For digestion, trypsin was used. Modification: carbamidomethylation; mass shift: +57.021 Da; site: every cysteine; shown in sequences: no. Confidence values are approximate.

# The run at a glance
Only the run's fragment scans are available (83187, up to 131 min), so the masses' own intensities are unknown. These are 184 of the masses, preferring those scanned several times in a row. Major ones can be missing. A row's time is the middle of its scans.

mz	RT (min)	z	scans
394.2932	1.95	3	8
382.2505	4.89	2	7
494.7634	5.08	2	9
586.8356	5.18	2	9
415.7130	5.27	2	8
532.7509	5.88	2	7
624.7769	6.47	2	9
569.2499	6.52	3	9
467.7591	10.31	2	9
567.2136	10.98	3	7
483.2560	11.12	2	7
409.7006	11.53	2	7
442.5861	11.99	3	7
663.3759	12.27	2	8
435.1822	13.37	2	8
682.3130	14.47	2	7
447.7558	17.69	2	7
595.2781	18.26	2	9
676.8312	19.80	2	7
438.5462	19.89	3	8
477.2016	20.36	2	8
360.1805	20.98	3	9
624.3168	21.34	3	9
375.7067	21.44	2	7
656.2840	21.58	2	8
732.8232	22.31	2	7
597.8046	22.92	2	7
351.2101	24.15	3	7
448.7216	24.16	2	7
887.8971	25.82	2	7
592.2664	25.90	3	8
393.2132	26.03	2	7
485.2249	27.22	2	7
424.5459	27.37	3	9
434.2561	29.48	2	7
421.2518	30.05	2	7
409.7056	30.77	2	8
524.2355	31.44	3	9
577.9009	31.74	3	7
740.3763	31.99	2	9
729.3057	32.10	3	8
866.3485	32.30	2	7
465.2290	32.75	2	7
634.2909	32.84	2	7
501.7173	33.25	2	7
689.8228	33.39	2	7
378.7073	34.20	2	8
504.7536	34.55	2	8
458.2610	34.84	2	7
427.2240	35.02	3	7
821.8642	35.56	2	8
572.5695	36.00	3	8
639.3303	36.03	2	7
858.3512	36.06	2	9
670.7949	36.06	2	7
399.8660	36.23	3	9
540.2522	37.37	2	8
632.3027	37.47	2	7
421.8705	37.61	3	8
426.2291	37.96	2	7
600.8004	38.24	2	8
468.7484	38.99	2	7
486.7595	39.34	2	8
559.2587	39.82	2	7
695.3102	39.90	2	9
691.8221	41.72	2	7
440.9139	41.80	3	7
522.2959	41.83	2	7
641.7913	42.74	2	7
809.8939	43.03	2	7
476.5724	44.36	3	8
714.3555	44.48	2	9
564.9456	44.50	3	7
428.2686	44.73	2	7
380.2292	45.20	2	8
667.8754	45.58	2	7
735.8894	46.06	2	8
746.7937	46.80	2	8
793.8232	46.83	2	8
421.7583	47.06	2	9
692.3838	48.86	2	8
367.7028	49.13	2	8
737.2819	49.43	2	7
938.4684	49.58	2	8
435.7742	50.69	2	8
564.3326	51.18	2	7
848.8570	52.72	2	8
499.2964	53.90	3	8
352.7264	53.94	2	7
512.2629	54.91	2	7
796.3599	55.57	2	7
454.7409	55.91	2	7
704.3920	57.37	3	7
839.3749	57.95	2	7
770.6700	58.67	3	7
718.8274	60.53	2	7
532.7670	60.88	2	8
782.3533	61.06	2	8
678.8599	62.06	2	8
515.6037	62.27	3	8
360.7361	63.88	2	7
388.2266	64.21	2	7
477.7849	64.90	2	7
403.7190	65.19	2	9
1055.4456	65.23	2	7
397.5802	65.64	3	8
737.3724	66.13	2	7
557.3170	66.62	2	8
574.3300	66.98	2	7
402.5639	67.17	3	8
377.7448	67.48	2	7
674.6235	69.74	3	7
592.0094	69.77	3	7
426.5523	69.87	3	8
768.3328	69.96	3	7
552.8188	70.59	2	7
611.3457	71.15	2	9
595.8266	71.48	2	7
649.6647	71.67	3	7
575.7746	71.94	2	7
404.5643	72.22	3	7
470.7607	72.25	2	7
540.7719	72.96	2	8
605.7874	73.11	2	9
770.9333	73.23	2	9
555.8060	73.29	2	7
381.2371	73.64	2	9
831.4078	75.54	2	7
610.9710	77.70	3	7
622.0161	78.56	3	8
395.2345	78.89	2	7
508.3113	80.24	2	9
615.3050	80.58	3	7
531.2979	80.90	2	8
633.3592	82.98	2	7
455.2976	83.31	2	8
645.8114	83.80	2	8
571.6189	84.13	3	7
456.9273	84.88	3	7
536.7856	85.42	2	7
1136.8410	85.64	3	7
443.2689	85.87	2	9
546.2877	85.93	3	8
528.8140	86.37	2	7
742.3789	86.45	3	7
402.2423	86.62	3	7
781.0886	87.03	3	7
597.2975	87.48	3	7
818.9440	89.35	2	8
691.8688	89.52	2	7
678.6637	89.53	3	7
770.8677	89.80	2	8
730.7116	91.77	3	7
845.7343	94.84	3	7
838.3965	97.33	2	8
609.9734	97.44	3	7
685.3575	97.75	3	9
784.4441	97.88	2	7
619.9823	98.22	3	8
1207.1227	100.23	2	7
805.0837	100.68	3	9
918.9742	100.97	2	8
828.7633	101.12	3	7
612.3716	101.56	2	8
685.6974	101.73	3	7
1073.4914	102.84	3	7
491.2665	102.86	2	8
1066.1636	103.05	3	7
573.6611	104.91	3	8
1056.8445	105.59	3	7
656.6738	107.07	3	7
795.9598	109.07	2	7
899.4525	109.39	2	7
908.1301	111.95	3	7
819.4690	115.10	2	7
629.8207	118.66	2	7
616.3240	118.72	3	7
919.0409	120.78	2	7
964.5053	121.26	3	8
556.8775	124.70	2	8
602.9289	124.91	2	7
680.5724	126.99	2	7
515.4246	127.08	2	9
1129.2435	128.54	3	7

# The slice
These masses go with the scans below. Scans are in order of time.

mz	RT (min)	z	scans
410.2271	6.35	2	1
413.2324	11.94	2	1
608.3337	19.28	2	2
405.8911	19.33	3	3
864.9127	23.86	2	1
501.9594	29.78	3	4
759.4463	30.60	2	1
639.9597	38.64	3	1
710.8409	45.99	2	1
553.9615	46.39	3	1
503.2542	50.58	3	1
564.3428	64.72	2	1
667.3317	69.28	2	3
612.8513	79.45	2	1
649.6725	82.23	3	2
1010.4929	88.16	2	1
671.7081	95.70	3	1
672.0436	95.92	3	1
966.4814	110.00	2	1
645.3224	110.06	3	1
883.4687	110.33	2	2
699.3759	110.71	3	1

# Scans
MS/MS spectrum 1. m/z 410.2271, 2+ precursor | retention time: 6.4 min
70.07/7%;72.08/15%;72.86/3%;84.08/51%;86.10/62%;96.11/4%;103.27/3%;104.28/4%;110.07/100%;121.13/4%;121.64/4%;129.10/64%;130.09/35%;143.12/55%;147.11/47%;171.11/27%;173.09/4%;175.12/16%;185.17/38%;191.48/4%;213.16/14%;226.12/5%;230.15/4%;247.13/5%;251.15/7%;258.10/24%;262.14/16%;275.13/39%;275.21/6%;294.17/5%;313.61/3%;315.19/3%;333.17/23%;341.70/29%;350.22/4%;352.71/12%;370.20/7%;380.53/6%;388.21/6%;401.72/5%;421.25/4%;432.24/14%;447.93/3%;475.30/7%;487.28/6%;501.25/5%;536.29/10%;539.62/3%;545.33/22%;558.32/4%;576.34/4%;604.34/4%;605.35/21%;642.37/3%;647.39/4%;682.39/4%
Best match: HHLVADK 0.99
Interpreted peaks: imm(V) at 72.08 | imm(K-NH3) at 84.08 | imm(L/I) at 86.10 | imm(H) at 110.07 | y1-H2O at 129.10 | y1-NH3 at 130.09 | VA-CO internal at 143.12 | y1 at 147.11 | VA internal at 171.11 | LV-CO internal at 185.17 | LV internal at 213.16 | a2 at 247.13 | HL internal at 251.15 | y2 at 262.14 | b2 at 275.13 | y3 at 333.17 | y6²⁺ at 341.70 | HLV internal at 350.22 | b3-H2O at 370.20 | b3 at 388.21 | prec-NH3²⁺ at 401.72 | y4 at 432.24 | b4 at 487.28 | y5 at 545.33 | b5 at 558.32 | y6 at 682.39

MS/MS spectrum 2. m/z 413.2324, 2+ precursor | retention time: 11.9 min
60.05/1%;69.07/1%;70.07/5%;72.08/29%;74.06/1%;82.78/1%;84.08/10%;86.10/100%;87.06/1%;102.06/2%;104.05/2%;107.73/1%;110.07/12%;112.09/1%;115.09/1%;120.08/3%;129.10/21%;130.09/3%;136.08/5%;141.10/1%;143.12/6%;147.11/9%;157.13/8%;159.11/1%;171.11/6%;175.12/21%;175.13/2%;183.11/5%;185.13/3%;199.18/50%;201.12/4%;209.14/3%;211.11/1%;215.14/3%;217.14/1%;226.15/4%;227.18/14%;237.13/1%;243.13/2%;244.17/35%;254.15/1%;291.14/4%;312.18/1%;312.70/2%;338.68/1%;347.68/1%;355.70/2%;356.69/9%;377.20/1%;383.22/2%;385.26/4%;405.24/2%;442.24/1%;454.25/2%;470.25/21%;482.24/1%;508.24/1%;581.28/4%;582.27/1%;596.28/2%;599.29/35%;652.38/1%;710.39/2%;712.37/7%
Best match: LLEASHR 0.90
Interpreted peaks: imm(S) at 60.05 | imm(L/I) at 86.10 | imm(E) at 102.06 | imm(H) at 110.07 | imm(R-NH3) at 112.09 | y1 at 175.12 | a2 at 199.18 | LE-CO internal at 215.14 | b2 at 227.18 | LE internal at 243.13 | y5-H2O²⁺ at 291.14 | y2 at 312.18 | y6-H2O²⁺ at 347.68 | y6²⁺ at 356.69 | y4 at 470.25 | y5-H2O at 581.28 | y5-NH3 at 582.27 | y5 at 599.29 | y6 at 712.37

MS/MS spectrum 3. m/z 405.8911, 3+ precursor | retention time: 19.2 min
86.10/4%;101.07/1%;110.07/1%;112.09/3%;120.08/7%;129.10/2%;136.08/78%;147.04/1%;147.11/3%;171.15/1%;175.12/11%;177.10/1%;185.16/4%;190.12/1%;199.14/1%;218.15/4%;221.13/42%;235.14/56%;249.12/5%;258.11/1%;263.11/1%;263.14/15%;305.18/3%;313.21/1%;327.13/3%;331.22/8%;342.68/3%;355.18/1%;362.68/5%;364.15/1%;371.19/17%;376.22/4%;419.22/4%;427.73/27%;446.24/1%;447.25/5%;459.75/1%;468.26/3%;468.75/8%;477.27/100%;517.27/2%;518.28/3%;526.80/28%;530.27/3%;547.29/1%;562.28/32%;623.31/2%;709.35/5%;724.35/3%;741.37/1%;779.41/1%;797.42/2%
Best match: YVVLGHSERR 0.50 / YVVIGHSERR 0.50
I/L variants: identical fragment masses.
Interpreted peaks under the best match: imm(L/I) at 86.10 | imm(H) at 110.07 | imm(R-NH3) at 112.09 | imm(Y) at 136.08 | VV-CO internal at 171.15 | y1 at 175.12 | VV internal at 199.14 | a2 at 235.14 | b2 at 263.14 | y2-H2O at 313.21 | y2 at 331.22 | y5²⁺ at 342.68 | y6-NH3²⁺ at 362.68 | y6²⁺ at 371.19 | y7-NH3²⁺ at 419.22 | y7²⁺ at 427.73 | y8-H2O²⁺ at 468.26 | y8-NH3²⁺ at 468.75 | y8²⁺ at 477.27 | y9-NH3²⁺ at 518.28 | y9²⁺ at 526.80 | y4-NH3 at 530.27 | y4 at 547.29 | y6-NH3 at 724.35 | y6 at 741.37

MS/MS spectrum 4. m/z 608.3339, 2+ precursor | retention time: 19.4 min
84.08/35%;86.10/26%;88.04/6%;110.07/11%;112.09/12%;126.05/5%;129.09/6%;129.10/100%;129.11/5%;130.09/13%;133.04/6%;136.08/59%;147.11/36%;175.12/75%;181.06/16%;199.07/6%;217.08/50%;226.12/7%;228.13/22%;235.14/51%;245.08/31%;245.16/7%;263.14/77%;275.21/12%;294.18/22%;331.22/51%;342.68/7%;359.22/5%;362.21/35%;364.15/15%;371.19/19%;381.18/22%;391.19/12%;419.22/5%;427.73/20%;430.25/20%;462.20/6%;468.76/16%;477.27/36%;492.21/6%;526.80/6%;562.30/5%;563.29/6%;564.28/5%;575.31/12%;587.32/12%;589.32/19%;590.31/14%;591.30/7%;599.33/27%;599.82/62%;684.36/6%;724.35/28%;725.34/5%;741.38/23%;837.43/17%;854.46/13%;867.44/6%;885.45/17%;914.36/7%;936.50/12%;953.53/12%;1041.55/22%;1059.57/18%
Best match: YVVLGHSERR 0.50 / YVVIGHSERR 0.50
I/L variants: identical fragment masses.
Interpreted peaks under the best match: imm(L/I) at 86.10 | imm(H) at 110.07 | imm(R-NH3) at 112.09 | imm(R) at 129.11 | imm(Y) at 136.08 | y1 at 175.12 | SE-H2O internal at 199.07 | SE internal at 217.08 | a2 at 235.14 | b2 at 263.14 | y2 at 331.22 | y5²⁺ at 342.68 | b3 at 362.21 | y6²⁺ at 371.19 | y7-NH3²⁺ at 419.22 | y7²⁺ at 427.73 | y8-NH3²⁺ at 468.76 | y8²⁺ at 477.27 | y9²⁺ at 526.80 | prec-H2O²⁺ at 599.33 | prec-NH3²⁺ at 599.82 | y5 at 684.36 | y6-NH3 at 724.35 | y6 at 741.38 | y7-NH3 at 837.43 | y7 at 854.46 | b8-H2O at 867.44 | b8 at 885.45 | y8-NH3 at 936.50 | y8 at 953.53 | b9 at 1041.55

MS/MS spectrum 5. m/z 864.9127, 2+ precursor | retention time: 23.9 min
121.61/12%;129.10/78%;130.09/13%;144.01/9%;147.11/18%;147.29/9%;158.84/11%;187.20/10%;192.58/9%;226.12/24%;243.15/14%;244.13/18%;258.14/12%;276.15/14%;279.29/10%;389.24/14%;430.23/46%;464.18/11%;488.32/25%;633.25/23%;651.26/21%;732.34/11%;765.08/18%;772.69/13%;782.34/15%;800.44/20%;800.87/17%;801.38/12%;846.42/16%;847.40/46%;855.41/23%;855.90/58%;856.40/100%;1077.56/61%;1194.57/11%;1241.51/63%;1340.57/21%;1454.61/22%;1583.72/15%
Best match: REYFGETNEDVNKK 0.90
Interpreted peaks: y1-H2O at 129.10 | y1-NH3 at 130.09 | y1 at 147.11 | y3 at 389.24 | y4 at 488.32 | b6 at 782.34 | prec-NH3²⁺ at 856.40 | b10 at 1241.51 | b11 at 1340.57 | b12 at 1454.61

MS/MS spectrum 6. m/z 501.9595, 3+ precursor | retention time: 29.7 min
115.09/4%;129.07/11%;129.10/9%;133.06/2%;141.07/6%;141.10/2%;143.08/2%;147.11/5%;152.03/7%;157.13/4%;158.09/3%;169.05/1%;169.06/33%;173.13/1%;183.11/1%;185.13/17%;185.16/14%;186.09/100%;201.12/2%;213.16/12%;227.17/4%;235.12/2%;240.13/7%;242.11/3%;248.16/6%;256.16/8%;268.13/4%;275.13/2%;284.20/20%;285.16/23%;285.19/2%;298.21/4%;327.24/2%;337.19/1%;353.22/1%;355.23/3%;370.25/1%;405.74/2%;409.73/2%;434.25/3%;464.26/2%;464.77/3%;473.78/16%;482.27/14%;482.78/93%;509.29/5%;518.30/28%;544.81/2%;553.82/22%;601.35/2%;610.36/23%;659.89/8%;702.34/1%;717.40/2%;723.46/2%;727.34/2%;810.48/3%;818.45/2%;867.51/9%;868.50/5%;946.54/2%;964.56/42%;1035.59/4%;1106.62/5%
Best match: GQVLAAPGSIKPHTK 0.99
Interpreted peaks: AA-CO internal at 115.09 | y1-H2O at 129.10 | AA internal at 143.08 | y1 at 147.11 | LA-CO internal at 157.13 | a2 at 158.09 | b2-NH3 at 169.06 | SI-CO internal at 173.13 | SI-H2O internal at 183.11 | LA internal at 185.13 | VL-CO internal at 185.16 | b2 at 186.09 | SI internal at 201.12 | VL internal at 213.16 | PH internal at 235.12 | AAP internal at 240.13 | PGS internal at 242.11 | y2 at 248.16 | LAA internal at 256.16 | b3-NH3 at 268.13 | VLA internal at 284.20 | b3 at 285.16 | y6-H2O²⁺ at 353.22 | VLAA internal at 355.23 | y7²⁺ at 405.74 | y8²⁺ at 434.25 | y4-H2O at 464.26 | y9-H2O²⁺ at 473.78 | y4 at 482.27 | y9²⁺ at 482.78 | y10-H2O²⁺ at 509.29 | y10²⁺ at 518.30 | y11-H2O²⁺ at 544.81 | y11²⁺ at 553.82 | y12-H2O²⁺ at 601.35 | y5 at 610.36 | y13²⁺ at 659.89 | y6 at 723.46 | y7 at 810.48 | y8 at 867.51 | y9-H2O at 946.54 | y9 at 964.56 | y10 at 1035.59 | y11 at 1106.62

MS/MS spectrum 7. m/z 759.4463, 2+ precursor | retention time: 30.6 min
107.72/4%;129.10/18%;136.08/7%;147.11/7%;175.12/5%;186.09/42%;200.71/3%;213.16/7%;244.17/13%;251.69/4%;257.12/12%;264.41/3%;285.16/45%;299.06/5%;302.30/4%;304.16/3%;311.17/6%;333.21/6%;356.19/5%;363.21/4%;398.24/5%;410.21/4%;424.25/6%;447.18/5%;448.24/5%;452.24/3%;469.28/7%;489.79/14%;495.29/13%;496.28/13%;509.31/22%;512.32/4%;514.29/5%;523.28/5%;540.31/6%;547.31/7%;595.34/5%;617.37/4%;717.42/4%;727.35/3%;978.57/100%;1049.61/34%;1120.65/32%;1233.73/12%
Best match: GQVLAAPGSIK[+14.0157]PHTK 0.35 / another sequence or form 0.65
Interpreted peaks: y1-H2O at 129.10 | y1 at 147.11 | b2 at 186.09 | VL internal at 213.16 | b3 at 285.16 | b4 at 398.24 | b5 at 469.28 | y9²⁺ at 489.79 | a6 at 512.32 | b6-NH3 at 523.28 | b6 at 540.31 | y12²⁺ at 617.37 | y9 at 978.57 | y10 at 1049.61 | y11 at 1120.65 | y12 at 1233.73

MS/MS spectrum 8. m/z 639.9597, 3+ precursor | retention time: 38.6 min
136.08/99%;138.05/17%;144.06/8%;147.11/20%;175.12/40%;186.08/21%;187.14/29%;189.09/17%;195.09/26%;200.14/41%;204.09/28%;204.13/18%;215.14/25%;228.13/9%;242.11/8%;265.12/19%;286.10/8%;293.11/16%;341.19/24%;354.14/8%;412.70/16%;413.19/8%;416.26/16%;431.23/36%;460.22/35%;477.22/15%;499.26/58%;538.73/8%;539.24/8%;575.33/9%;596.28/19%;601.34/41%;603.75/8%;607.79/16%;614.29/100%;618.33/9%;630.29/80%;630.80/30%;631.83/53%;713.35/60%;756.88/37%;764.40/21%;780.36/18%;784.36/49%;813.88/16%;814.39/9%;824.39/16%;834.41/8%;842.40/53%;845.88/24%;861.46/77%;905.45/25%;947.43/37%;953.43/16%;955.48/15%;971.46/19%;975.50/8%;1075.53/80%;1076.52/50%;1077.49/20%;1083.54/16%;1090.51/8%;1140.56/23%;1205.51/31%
Best match: LTDHYPGYEEVDGTHGK 0.99
Interpreted peaks: imm(Y) at 136.08 | y1 at 147.11 | a2 at 187.14 | HG internal at 195.09 | y2 at 204.13 | b2 at 215.14 | YE-CO internal at 265.12 | YE internal at 293.11 | y3 at 341.19 | TDH internal at 354.14 | y8-H2O²⁺ at 412.70 | y8-NH3²⁺ at 413.19 | y9-H2O²⁺ at 477.22 | y5 at 499.26 | b9²⁺ at 538.73 | y6-H2O at 596.28 | y6 at 614.29 | b5 at 630.29 | y7 at 713.35 | b7 at 784.36 | y8-H2O at 824.39 | y8 at 842.40 | b8 at 947.43 | y9-H2O at 953.43 | b10 at 1205.51

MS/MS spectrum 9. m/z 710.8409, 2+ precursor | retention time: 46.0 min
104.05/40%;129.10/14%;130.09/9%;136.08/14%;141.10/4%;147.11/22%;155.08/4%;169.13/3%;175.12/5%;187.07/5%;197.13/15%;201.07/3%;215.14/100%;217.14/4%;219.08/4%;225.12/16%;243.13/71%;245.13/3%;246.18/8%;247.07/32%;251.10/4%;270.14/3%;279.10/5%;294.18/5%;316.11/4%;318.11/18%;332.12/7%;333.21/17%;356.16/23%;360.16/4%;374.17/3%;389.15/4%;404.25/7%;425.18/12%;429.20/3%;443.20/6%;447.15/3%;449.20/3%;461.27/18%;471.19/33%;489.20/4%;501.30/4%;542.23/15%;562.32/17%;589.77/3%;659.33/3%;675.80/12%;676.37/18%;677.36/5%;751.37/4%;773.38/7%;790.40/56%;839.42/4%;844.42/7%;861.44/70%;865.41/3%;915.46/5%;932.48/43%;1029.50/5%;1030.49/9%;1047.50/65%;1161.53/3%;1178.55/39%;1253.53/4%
Best match: EIMDAANNTGASVK 0.99
Interpreted peaks: imm(M) at 104.05 | y1-H2O at 129.10 | y1-NH3 at 130.09 | y1 at 147.11 | DA internal at 187.07 | a2 at 215.14 | IM-CO internal at 217.14 | MD-CO internal at 219.08 | b2-H2O at 225.12 | b2 at 243.13 | IM internal at 245.13 | y2 at 246.18 | MD internal at 247.07 | MDA internal at 318.11 | y3 at 333.21 | b3-H2O at 356.16 | IMD internal at 360.16 | b3 at 374.17 | MDAA internal at 389.15 | y4 at 404.25 | y5 at 461.27 | b4-H2O at 471.19 | b4 at 489.20 | b5-H2O at 542.23 | y6 at 562.32 | y12²⁺ at 589.77 | y7-NH3 at 659.33 | y8-NH3 at 773.38 | y8 at 790.40 | y9-NH3 at 844.42 | y9 at 861.44 | y10-NH3 at 915.46 | y10 at 932.48 | y11-H2O at 1029.50 | y11 at 1047.50 | y12-NH3 at 1161.53 | y12 at 1178.55

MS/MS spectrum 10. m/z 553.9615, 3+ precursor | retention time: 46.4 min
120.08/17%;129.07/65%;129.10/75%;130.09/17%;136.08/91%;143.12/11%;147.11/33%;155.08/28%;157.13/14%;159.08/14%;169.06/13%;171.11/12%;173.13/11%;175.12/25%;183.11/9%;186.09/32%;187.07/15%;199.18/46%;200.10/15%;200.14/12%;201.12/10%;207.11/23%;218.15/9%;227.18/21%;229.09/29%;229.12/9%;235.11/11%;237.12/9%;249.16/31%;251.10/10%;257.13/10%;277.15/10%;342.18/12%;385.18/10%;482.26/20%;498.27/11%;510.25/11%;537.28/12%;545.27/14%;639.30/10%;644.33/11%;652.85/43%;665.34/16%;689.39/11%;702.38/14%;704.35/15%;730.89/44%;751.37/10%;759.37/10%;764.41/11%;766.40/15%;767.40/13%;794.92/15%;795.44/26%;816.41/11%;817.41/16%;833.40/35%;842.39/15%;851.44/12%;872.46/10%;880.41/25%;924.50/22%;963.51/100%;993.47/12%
Best match: AGAGVNNIPVKEYAEK 0.95
Interpreted peaks: b2 at 129.07 | y1-H2O at 129.10 | y1-NH3 at 130.09 | imm(Y) at 136.08 | y1 at 147.11 | GAG internal at 186.09 | b3 at 200.10 | b4 at 257.13 | NNI internal at 342.18 | GVNN internal at 385.18 | y8²⁺ at 482.26 | y4 at 510.25 | y5 at 639.30 | y11-NH3²⁺ at 644.33 | y11²⁺ at 652.85 | y12²⁺ at 702.38 | y13²⁺ at 730.89 | y14²⁺ at 766.40 | y6 at 767.40 | y15²⁺ at 794.92 | y8 at 963.51

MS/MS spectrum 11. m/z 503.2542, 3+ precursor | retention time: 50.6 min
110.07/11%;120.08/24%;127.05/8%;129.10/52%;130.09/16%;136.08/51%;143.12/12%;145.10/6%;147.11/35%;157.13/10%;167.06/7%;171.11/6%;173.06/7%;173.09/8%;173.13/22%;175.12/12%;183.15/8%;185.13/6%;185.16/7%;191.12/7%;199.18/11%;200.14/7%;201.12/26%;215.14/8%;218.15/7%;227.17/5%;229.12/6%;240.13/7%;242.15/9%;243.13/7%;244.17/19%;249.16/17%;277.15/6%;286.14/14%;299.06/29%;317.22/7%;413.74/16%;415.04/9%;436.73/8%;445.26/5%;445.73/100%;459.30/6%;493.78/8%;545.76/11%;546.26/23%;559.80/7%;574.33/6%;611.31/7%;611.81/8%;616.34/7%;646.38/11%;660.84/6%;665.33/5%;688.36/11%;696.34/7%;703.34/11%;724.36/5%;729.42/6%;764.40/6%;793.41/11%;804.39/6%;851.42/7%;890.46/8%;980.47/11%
Best match: GDLLQEYNDSKPK isolated at M+1 0.99
Interpreted peaks: y1-H2O at 129.10 | y1-NH3 at 130.09 | imm(Y) at 136.08 | y1 at 147.11 | b2 at 173.06 | y2 at 244.17 | b3 at 286.14 | y4 at 459.30 | y9-H2O²⁺ at 545.76 | y9-NH3²⁺ at 546.26 | y5 at 574.33 | y10²⁺ at 611.31 | y10²⁺ isotope at 611.81 | y6 at 688.36 | y7 at 851.42 | y8 at 980.47

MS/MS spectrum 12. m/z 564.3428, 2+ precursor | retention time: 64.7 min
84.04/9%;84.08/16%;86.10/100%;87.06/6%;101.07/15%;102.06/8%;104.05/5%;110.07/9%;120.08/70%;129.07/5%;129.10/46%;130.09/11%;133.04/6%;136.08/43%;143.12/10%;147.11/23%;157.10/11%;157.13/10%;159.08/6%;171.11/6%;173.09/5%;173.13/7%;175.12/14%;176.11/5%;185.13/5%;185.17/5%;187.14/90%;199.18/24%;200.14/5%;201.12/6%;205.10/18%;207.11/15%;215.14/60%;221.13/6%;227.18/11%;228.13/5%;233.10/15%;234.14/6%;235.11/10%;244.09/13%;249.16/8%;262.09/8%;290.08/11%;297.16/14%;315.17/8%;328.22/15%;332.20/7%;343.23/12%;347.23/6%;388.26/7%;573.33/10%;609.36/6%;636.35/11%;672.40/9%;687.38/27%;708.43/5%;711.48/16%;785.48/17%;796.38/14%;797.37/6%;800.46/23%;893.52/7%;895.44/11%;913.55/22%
Best match: TILINGALNAK 0.99
Interpreted peaks: imm(K-NH3) at 84.08 | imm(L/I) at 86.10 | imm(N) at 87.06 | GA-CO internal at 101.07 | GA internal at 129.07 | y1-H2O at 129.10 | y1-NH3 at 130.09 | y1 at 147.11 | AL-CO internal at 157.13 | AL internal at 185.13 | a2 at 187.14 | IL-CO internal at 199.18 | y2-H2O at 200.14 | y2-NH3 at 201.12 | b2 at 215.14 | IL internal at 227.18 | IN internal at 228.13 | y3-NH3 at 315.17 | b3 at 328.22 | y3 at 332.20 | y6 at 573.33 | y7 at 687.38 | y8 at 800.46 | y9 at 913.55

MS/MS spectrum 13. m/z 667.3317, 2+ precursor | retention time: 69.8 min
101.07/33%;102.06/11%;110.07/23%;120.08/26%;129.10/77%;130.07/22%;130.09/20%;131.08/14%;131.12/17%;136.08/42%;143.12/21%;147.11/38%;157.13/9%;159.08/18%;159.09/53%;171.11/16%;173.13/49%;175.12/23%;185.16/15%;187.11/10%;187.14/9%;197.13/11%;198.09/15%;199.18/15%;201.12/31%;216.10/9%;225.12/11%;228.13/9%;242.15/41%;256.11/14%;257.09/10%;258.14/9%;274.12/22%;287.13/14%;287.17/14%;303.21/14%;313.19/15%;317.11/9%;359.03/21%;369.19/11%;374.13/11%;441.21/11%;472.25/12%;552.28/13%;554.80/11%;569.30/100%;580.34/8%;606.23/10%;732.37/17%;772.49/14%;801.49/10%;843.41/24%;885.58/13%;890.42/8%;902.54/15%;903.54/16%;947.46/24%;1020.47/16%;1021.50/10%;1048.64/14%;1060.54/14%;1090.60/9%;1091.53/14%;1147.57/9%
Best match: WSLGSAYPPNNK 0.99
Interpreted peaks: y1-H2O at 129.10 | y1-NH3 at 130.09 | imm(Y) at 136.08 | y1 at 147.11 | imm(W) at 159.09 | GSA-H2O internal at 198.09 | GSA internal at 216.10 | b2-H2O at 256.11 | SLG internal at 258.14 | b2 at 274.12 | b3-H2O at 369.19 | y4 at 472.25 | y5-NH3 at 552.28 | y5 at 569.30 | y6 at 732.37 | y9 at 947.46 | y10 at 1060.54 | y11 at 1147.57

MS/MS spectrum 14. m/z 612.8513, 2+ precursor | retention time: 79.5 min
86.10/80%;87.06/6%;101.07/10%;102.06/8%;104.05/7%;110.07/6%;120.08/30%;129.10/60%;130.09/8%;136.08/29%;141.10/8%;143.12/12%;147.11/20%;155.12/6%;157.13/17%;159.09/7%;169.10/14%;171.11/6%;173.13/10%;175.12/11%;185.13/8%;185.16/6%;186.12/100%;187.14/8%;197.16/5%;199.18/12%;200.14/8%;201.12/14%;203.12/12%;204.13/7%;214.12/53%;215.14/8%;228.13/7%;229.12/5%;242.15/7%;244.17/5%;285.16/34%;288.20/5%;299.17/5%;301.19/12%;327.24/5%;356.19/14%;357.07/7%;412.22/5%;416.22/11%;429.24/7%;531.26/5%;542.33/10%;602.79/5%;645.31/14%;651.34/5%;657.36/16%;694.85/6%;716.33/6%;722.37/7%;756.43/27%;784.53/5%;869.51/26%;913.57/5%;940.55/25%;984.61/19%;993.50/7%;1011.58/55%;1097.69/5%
Best match: NVAALVDLQGPK 0.99
Interpreted peaks: imm(L/I) at 86.10 | a1 at 87.06 | imm(Q) at 101.07 | y1-H2O at 129.10 | y1-NH3 at 130.09 | VA-CO internal at 143.12 | y1 at 147.11 | AL-CO internal at 157.13 | VA internal at 171.11 | AL internal at 185.13 | a2 at 186.12 | DL-CO internal at 201.12 | b2 at 214.12 | DL internal at 229.12 | LQ internal at 242.15 | y2 at 244.17 | b3 at 285.16 | LQG internal at 299.17 | y3 at 301.19 | b4 at 356.19 | y4-NH3 at 412.22 | y4 at 429.24 | y5 at 542.33 | y6 at 657.36 | y7 at 756.43 | y8 at 869.51 | y9 at 940.55 | y10 at 1011.58

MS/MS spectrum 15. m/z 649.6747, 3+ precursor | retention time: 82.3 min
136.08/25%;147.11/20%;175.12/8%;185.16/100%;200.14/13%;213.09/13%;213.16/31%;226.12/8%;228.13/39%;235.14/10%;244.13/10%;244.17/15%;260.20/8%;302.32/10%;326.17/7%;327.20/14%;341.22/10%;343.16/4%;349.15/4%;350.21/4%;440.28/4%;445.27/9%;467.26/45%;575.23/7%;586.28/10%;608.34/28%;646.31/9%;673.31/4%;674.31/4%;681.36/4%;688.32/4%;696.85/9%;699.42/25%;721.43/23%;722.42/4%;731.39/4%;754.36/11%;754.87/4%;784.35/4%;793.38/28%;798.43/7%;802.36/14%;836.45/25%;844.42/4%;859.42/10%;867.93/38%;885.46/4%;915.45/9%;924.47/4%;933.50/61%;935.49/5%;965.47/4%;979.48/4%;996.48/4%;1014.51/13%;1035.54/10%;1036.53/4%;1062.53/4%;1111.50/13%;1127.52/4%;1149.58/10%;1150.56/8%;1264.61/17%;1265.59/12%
Best match: VINLDKDSEPDIYNAIK 0.99
Interpreted peaks: imm(Y) at 136.08 | y1 at 147.11 | a2 at 185.16 | IN-CO internal at 200.14 | PD internal at 213.09 | b2 at 213.16 | IN internal at 228.13 | DK internal at 244.13 | y2 at 260.20 | PDI internal at 326.17 | b3 at 327.20 | INL internal at 341.22 | NLD internal at 343.16 | YNA internal at 349.15 | b4 at 440.28 | y4 at 445.27 | y8²⁺ at 467.26 | y5 at 608.34 | PDIYNA internal at 674.31 | y12²⁺ at 696.85 | y6 at 721.43 | y13²⁺ at 754.36 | b7 at 798.43 | y7 at 836.45 | b15²⁺ at 844.42 | y15-NH3²⁺ at 859.42 | y15²⁺ at 867.93 | b8 at 885.46 | y16-H2O²⁺ at 915.45 | y16²⁺ at 924.47 | y8 at 933.50 | b9 at 1014.51 | y9 at 1062.53 | y10 at 1149.58 | y11 at 1264.61

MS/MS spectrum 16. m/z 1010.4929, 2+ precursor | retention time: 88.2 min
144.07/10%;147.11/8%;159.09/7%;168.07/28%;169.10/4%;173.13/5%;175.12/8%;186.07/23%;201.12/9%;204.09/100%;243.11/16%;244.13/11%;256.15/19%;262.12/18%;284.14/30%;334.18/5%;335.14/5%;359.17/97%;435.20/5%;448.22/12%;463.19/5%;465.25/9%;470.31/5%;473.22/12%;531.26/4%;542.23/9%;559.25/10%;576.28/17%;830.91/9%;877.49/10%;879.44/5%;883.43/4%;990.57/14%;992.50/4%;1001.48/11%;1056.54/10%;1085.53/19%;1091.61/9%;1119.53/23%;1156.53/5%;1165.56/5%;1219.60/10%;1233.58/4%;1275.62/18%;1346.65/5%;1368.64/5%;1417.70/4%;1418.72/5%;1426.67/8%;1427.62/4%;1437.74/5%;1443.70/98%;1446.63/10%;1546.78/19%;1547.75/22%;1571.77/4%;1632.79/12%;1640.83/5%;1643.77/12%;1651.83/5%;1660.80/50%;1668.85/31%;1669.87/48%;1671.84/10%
Best match: IGYNQPAGVRYPTENPWG isolated at M+1 0.99
Interpreted peaks: imm(W) at 159.09 | PA internal at 169.10 | NQ internal at 243.11 | PW-CO internal at 256.15 | y2 at 262.12 | PW internal at 284.14 | b3 at 334.18 | GYN internal at 335.14 | y3 at 359.17 | b4 at 448.22 | GYNQ internal at 463.19 | y4 at 473.22 | b5-NH3 at 559.25 | b5 at 576.28 | b15²⁺ at 830.91 | b16²⁺ at 879.44 | b9-NH3 at 883.43 | prec-NH3²⁺ at 1001.48 | b10 at 1056.54 | y9 at 1119.53 | b11 at 1219.60 | y11 at 1275.62 | y12 at 1346.65 | b13 at 1417.70 | y13-NH3 at 1426.67 | y13 at 1443.70 | b14 at 1546.78 | y14 at 1571.77 | b15-NH3 at 1643.77 | b15 at 1660.80

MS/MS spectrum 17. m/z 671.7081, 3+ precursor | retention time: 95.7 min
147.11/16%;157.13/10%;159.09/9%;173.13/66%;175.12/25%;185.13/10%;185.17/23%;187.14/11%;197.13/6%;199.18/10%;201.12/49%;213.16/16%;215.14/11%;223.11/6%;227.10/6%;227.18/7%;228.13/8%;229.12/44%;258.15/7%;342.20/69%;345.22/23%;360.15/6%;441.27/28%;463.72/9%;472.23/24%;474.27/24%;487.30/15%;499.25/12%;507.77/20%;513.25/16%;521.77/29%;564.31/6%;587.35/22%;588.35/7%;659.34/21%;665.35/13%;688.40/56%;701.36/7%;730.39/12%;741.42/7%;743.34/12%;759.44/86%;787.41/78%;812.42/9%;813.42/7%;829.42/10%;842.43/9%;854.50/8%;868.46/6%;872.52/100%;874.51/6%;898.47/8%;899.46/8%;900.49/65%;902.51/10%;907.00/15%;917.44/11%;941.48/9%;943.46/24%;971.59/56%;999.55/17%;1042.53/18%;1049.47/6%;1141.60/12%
Best match: SLGSNNKQNVVLATIEGLR 0.99
Interpreted peaks: LA-CO internal at 157.13 | a2 at 173.13 | y1 at 175.12 | LA internal at 185.13 | VL-CO internal at 185.17 | TI-CO internal at 187.14 | TI-H2O internal at 197.13 | b2 at 201.12 | VL internal at 213.16 | TI internal at 215.14 | b3 at 258.15 | y3 at 345.22 | b9-NH3²⁺ at 463.72 | b9²⁺ at 472.23 | y4 at 474.27 | b10-NH3²⁺ at 513.25 | b10²⁺ at 521.77 | y5 at 587.35 | y6 at 688.40 | b7 at 701.36 | y7 at 759.44 | b8 at 829.42 | y8-H2O at 854.50 | y8 at 872.52 | y17²⁺ at 907.00 | b9 at 943.46 | y9 at 971.59 | b10 at 1042.53 | b11 at 1141.60

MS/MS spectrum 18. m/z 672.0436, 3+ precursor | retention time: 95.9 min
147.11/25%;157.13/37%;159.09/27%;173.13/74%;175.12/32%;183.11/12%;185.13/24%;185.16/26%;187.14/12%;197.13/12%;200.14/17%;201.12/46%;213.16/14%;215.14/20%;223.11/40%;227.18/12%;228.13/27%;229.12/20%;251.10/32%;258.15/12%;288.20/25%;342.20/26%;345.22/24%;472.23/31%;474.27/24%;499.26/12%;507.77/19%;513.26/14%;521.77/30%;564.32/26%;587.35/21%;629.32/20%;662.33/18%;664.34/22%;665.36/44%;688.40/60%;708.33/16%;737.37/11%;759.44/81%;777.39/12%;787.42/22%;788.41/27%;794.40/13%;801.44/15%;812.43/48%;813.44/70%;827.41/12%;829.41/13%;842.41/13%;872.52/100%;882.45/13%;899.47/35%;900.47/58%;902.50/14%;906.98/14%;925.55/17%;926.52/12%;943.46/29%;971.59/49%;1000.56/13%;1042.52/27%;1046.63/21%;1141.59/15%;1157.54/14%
Best match: SLGSNNKQNVVLATIEGLR isolated at M+1 0.99
Interpreted peaks: LA-CO internal at 157.13 | a2 at 173.13 | y1 at 175.12 | b2-H2O at 183.11 | LA internal at 185.13 | VL-CO internal at 185.16 | TI-CO internal at 187.14 | TI-H2O internal at 197.13 | b2 at 201.12 | VL internal at 213.16 | TI internal at 215.14 | b3 at 258.15 | y2 at 288.20 | y3 at 345.22 | b9²⁺ at 472.23 | y4 at 474.27 | b10-NH3²⁺ at 513.26 | b10²⁺ at 521.77 | y5 at 587.35 | y6 at 688.40 | y7 at 759.44 | b8 at 829.41 | y8 at 872.52 | b9 at 943.46 | y9 at 971.59 | b10 at 1042.52 | b11 at 1141.59

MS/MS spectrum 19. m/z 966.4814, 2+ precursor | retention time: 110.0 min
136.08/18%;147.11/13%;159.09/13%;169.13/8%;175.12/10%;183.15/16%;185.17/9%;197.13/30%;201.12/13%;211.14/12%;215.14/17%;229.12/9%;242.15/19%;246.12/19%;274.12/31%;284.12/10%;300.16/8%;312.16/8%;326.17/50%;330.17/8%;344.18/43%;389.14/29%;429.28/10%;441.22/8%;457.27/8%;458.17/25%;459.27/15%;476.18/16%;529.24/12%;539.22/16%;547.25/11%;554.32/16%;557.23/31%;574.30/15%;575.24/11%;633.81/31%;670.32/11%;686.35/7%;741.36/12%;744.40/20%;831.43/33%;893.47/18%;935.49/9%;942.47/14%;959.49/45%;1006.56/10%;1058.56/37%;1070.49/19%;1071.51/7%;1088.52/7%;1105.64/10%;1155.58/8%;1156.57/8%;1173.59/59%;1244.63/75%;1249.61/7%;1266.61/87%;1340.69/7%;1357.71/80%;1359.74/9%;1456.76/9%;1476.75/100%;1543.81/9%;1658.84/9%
Best match: SWDSVLADVQSGIDRVNA 0.99
Interpreted peaks: imm(W) at 159.09 | ID-CO internal at 201.12 | ID internal at 229.12 | a2 at 246.12 | b2 at 274.12 | LAD internal at 300.16 | b3 at 389.14 | b4-H2O at 458.17 | y4 at 459.27 | b4 at 476.18 | b5-H2O at 557.23 | y5 at 574.30 | b6-H2O at 670.32 | b7-H2O at 741.36 | y7 at 744.40 | y8 at 831.43 | y9-NH3 at 942.47 | y9 at 959.49 | y10 at 1058.56 | y11-H2O at 1155.58 | y11-NH3 at 1156.57 | y11 at 1173.59 | y12 at 1244.63 | y13-NH3 at 1340.69 | y13 at 1357.71 | y14 at 1456.76 | y15 at 1543.81 | y16 at 1658.84

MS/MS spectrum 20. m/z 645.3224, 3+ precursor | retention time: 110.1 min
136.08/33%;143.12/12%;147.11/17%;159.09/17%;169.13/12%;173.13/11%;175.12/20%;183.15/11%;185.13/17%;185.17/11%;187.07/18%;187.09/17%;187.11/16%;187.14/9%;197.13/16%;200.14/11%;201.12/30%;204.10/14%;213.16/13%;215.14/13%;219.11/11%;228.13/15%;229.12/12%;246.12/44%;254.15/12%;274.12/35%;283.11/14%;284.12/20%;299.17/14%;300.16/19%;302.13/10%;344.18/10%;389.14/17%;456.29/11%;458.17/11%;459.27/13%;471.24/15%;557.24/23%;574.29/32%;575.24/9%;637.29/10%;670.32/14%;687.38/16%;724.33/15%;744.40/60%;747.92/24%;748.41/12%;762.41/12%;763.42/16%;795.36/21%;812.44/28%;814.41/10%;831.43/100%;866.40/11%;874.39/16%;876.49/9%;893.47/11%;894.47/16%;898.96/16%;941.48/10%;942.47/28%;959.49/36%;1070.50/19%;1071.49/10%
Best match: SWDSVLADVQSGIDRVNA isolated at M+2 0.99
Interpreted peaks: imm(W) at 159.09 | LA internal at 185.13 | VL-CO internal at 185.17 | y2-NH3 at 187.07 | SV internal at 187.11 | VQ-CO internal at 200.14 | ID-CO internal at 201.12 | y2 at 204.10 | VL internal at 213.16 | VQ internal at 228.13 | ID internal at 229.12 | a2 at 246.12 | b2 at 274.12 | DSV-H2O internal at 284.12 | LAD internal at 300.16 | DSV internal at 302.13 | b3 at 389.14 | b4-H2O at 458.17 | y4 at 459.27 | y9-H2O²⁺ at 471.24 | b5-H2O at 557.24 | y5 at 574.29 | b5 at 575.24 | b6-H2O at 670.32 | y6 at 687.38 | y7 at 744.40 | y8-NH3 at 814.41 | y8 at 831.43 | b8 at 874.39 | y9-H2O at 941.48 | y9-NH3 at 942.47 | y9 at 959.49

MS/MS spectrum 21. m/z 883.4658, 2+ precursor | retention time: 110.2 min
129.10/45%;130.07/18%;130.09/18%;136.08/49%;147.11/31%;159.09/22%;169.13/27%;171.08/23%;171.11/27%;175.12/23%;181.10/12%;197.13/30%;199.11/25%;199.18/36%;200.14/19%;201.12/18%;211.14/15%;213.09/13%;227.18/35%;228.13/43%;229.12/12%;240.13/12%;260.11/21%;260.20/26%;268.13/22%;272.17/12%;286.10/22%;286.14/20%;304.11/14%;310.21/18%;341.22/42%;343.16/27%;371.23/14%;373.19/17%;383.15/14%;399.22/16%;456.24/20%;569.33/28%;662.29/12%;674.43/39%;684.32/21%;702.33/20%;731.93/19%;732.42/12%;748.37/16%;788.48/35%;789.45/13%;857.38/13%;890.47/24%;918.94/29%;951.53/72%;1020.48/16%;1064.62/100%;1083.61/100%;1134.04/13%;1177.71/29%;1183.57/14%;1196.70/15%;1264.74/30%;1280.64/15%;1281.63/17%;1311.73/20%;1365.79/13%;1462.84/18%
Best match: STDPTSILYNGPFLLK 0.90
Interpreted peaks: y1-H2O at 129.10 | y1-NH3 at 130.09 | imm(Y) at 136.08 | y1 at 147.11 | b2-H2O at 171.08 | y2 at 260.20 | PTS-H2O internal at 268.13 | b3-H2O at 286.10 | PTS internal at 286.14 | b3 at 304.11 | b4-H2O at 383.15 | PTSI internal at 399.22 | y6 at 674.43 | b7-H2O at 684.32 | b7 at 702.33 | y13²⁺ at 731.93 | y7 at 788.48 | y14²⁺ at 789.45 | y8 at 951.53 | y9 at 1064.62 | y10 at 1177.71 | y11 at 1264.74 | y12 at 1365.79 | y13 at 1462.84

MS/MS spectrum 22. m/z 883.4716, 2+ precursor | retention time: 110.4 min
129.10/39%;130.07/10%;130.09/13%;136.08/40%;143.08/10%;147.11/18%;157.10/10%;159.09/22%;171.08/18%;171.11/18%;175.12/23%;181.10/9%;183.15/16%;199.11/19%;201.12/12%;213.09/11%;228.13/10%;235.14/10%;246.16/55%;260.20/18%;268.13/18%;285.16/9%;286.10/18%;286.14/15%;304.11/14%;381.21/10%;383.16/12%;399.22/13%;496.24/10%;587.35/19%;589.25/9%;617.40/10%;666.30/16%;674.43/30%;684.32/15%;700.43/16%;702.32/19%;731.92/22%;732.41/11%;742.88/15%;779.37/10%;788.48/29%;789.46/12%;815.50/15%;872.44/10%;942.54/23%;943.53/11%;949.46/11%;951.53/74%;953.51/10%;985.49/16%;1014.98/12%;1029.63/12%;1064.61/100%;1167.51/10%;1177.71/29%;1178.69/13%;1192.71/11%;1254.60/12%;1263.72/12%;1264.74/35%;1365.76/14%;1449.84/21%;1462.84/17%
The same precursor as scan 21 and at about the same time. Shared peaks include that scan's y7, y8, y9, y10, y11, y12, y13 and y13²⁺.
Best match: STDPTSILYNGPFLLK 0.99
Interpreted peaks: y1-H2O at 129.10 | y1-NH3 at 130.09 | imm(Y) at 136.08 | y1 at 147.11 | b2-H2O at 171.08 | PT-CO internal at 171.11 | PT-H2O internal at 181.10 | PT internal at 199.11 | SI internal at 201.12 | DP internal at 213.09 | y2 at 260.20 | PTS-H2O internal at 268.13 | b3-H2O at 286.10 | PTS internal at 286.14 | b3 at 304.11 | b4-H2O at 383.16 | PTSI internal at 399.22 | b6 at 589.25 | y5 at 617.40 | y6 at 674.43 | b7-H2O at 684.32 | b7 at 702.32 | y13²⁺ at 731.92 | y7 at 788.48 | y8 at 951.53 | y9 at 1064.61 | y10 at 1177.71 | y11 at 1264.74 | y12 at 1365.76 | y13 at 1462.84

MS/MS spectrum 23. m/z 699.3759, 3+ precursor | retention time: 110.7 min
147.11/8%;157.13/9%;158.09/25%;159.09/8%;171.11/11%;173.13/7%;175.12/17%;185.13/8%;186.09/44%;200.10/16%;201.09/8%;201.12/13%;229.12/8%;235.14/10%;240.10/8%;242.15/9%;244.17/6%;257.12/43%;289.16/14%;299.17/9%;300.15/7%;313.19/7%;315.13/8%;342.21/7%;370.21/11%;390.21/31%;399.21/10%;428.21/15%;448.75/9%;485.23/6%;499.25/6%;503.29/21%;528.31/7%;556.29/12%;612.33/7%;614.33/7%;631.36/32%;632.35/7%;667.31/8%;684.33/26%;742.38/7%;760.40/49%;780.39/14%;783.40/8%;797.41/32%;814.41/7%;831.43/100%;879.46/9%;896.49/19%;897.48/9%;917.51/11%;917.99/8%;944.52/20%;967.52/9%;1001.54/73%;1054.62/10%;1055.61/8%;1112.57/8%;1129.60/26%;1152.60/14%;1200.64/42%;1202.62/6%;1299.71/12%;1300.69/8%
Best match: NAALDAQLVAQGIAEQLTNR 0.99
Interpreted peaks: AL-CO internal at 157.13 | a2 at 158.09 | VA internal at 171.11 | y1 at 175.12 | AL internal at 185.13 | b2 at 186.09 | AQ internal at 200.10 | AE internal at 201.09 | LD-CO internal at 201.12 | LD internal at 229.12 | b3-NH3 at 240.10 | QL internal at 242.15 | b3 at 257.12 | y2 at 289.16 | VAQ internal at 299.17 | ALD internal at 300.15 | AQL internal at 313.19 | DAQ internal at 315.13 | b4 at 370.21 | y3 at 390.21 | LDAQ internal at 428.21 | b5 at 485.23 | y4 at 503.29 | y10-H2O²⁺ at 556.29 | y5-NH3 at 614.33 | y5 at 631.36 | b7-NH3 at 667.31 | b7 at 684.33 | y6-H2O at 742.38 | y6 at 760.40 | b8-NH3 at 780.39 | b8 at 797.41 | y7-NH3 at 814.41 | y7 at 831.43 | b9-NH3 at 879.46 | b9 at 896.49 | y8 at 944.52 | b10 at 967.52 | y9 at 1001.54 | y10-NH3 at 1112.57 | y10 at 1129.60 | b12 at 1152.60 | y11 at 1200.64 | y12 at 1299.71

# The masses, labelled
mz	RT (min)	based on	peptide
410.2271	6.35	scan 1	HHLVADK
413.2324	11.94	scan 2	LLEASHR
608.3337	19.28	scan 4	YVVLGHSERR (I or L uncertain)
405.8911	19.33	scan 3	YVVLGHSERR (I or L uncertain)
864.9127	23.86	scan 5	REYFGETNEDVNKK
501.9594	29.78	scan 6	GQVLAAPGSIKPHTK
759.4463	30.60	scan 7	GQVLAAPGSIK[+14.0157]PHTK (only a guess)
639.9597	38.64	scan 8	LTDHYPGYEEVDGTHGK
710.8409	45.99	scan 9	EIMDAANNTGASVK
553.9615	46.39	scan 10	AGAGVNNIPVKEYAEK
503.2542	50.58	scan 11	GDLLQEYNDSKPK isolated at M+1
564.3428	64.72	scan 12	TILINGALNAK
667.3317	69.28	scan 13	WSLGSAYPPNNK
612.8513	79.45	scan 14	NVAALVDLQGPK
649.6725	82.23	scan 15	VINLDKDSEPDIYNAIK
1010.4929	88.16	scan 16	IGYNQPAGVRYPTENPWG isolated at M+1
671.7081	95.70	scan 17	SLGSNNKQNVVLATIEGLR
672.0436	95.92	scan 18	SLGSNNKQNVVLATIEGLR isolated at M+1
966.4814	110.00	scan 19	SWDSVLADVQSGIDRVNA
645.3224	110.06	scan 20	SWDSVLADVQSGIDRVNA isolated at M+2
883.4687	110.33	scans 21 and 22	STDPTSILYNGPFLLK
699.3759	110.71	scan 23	NAALDAQLVAQGIAEQLTNR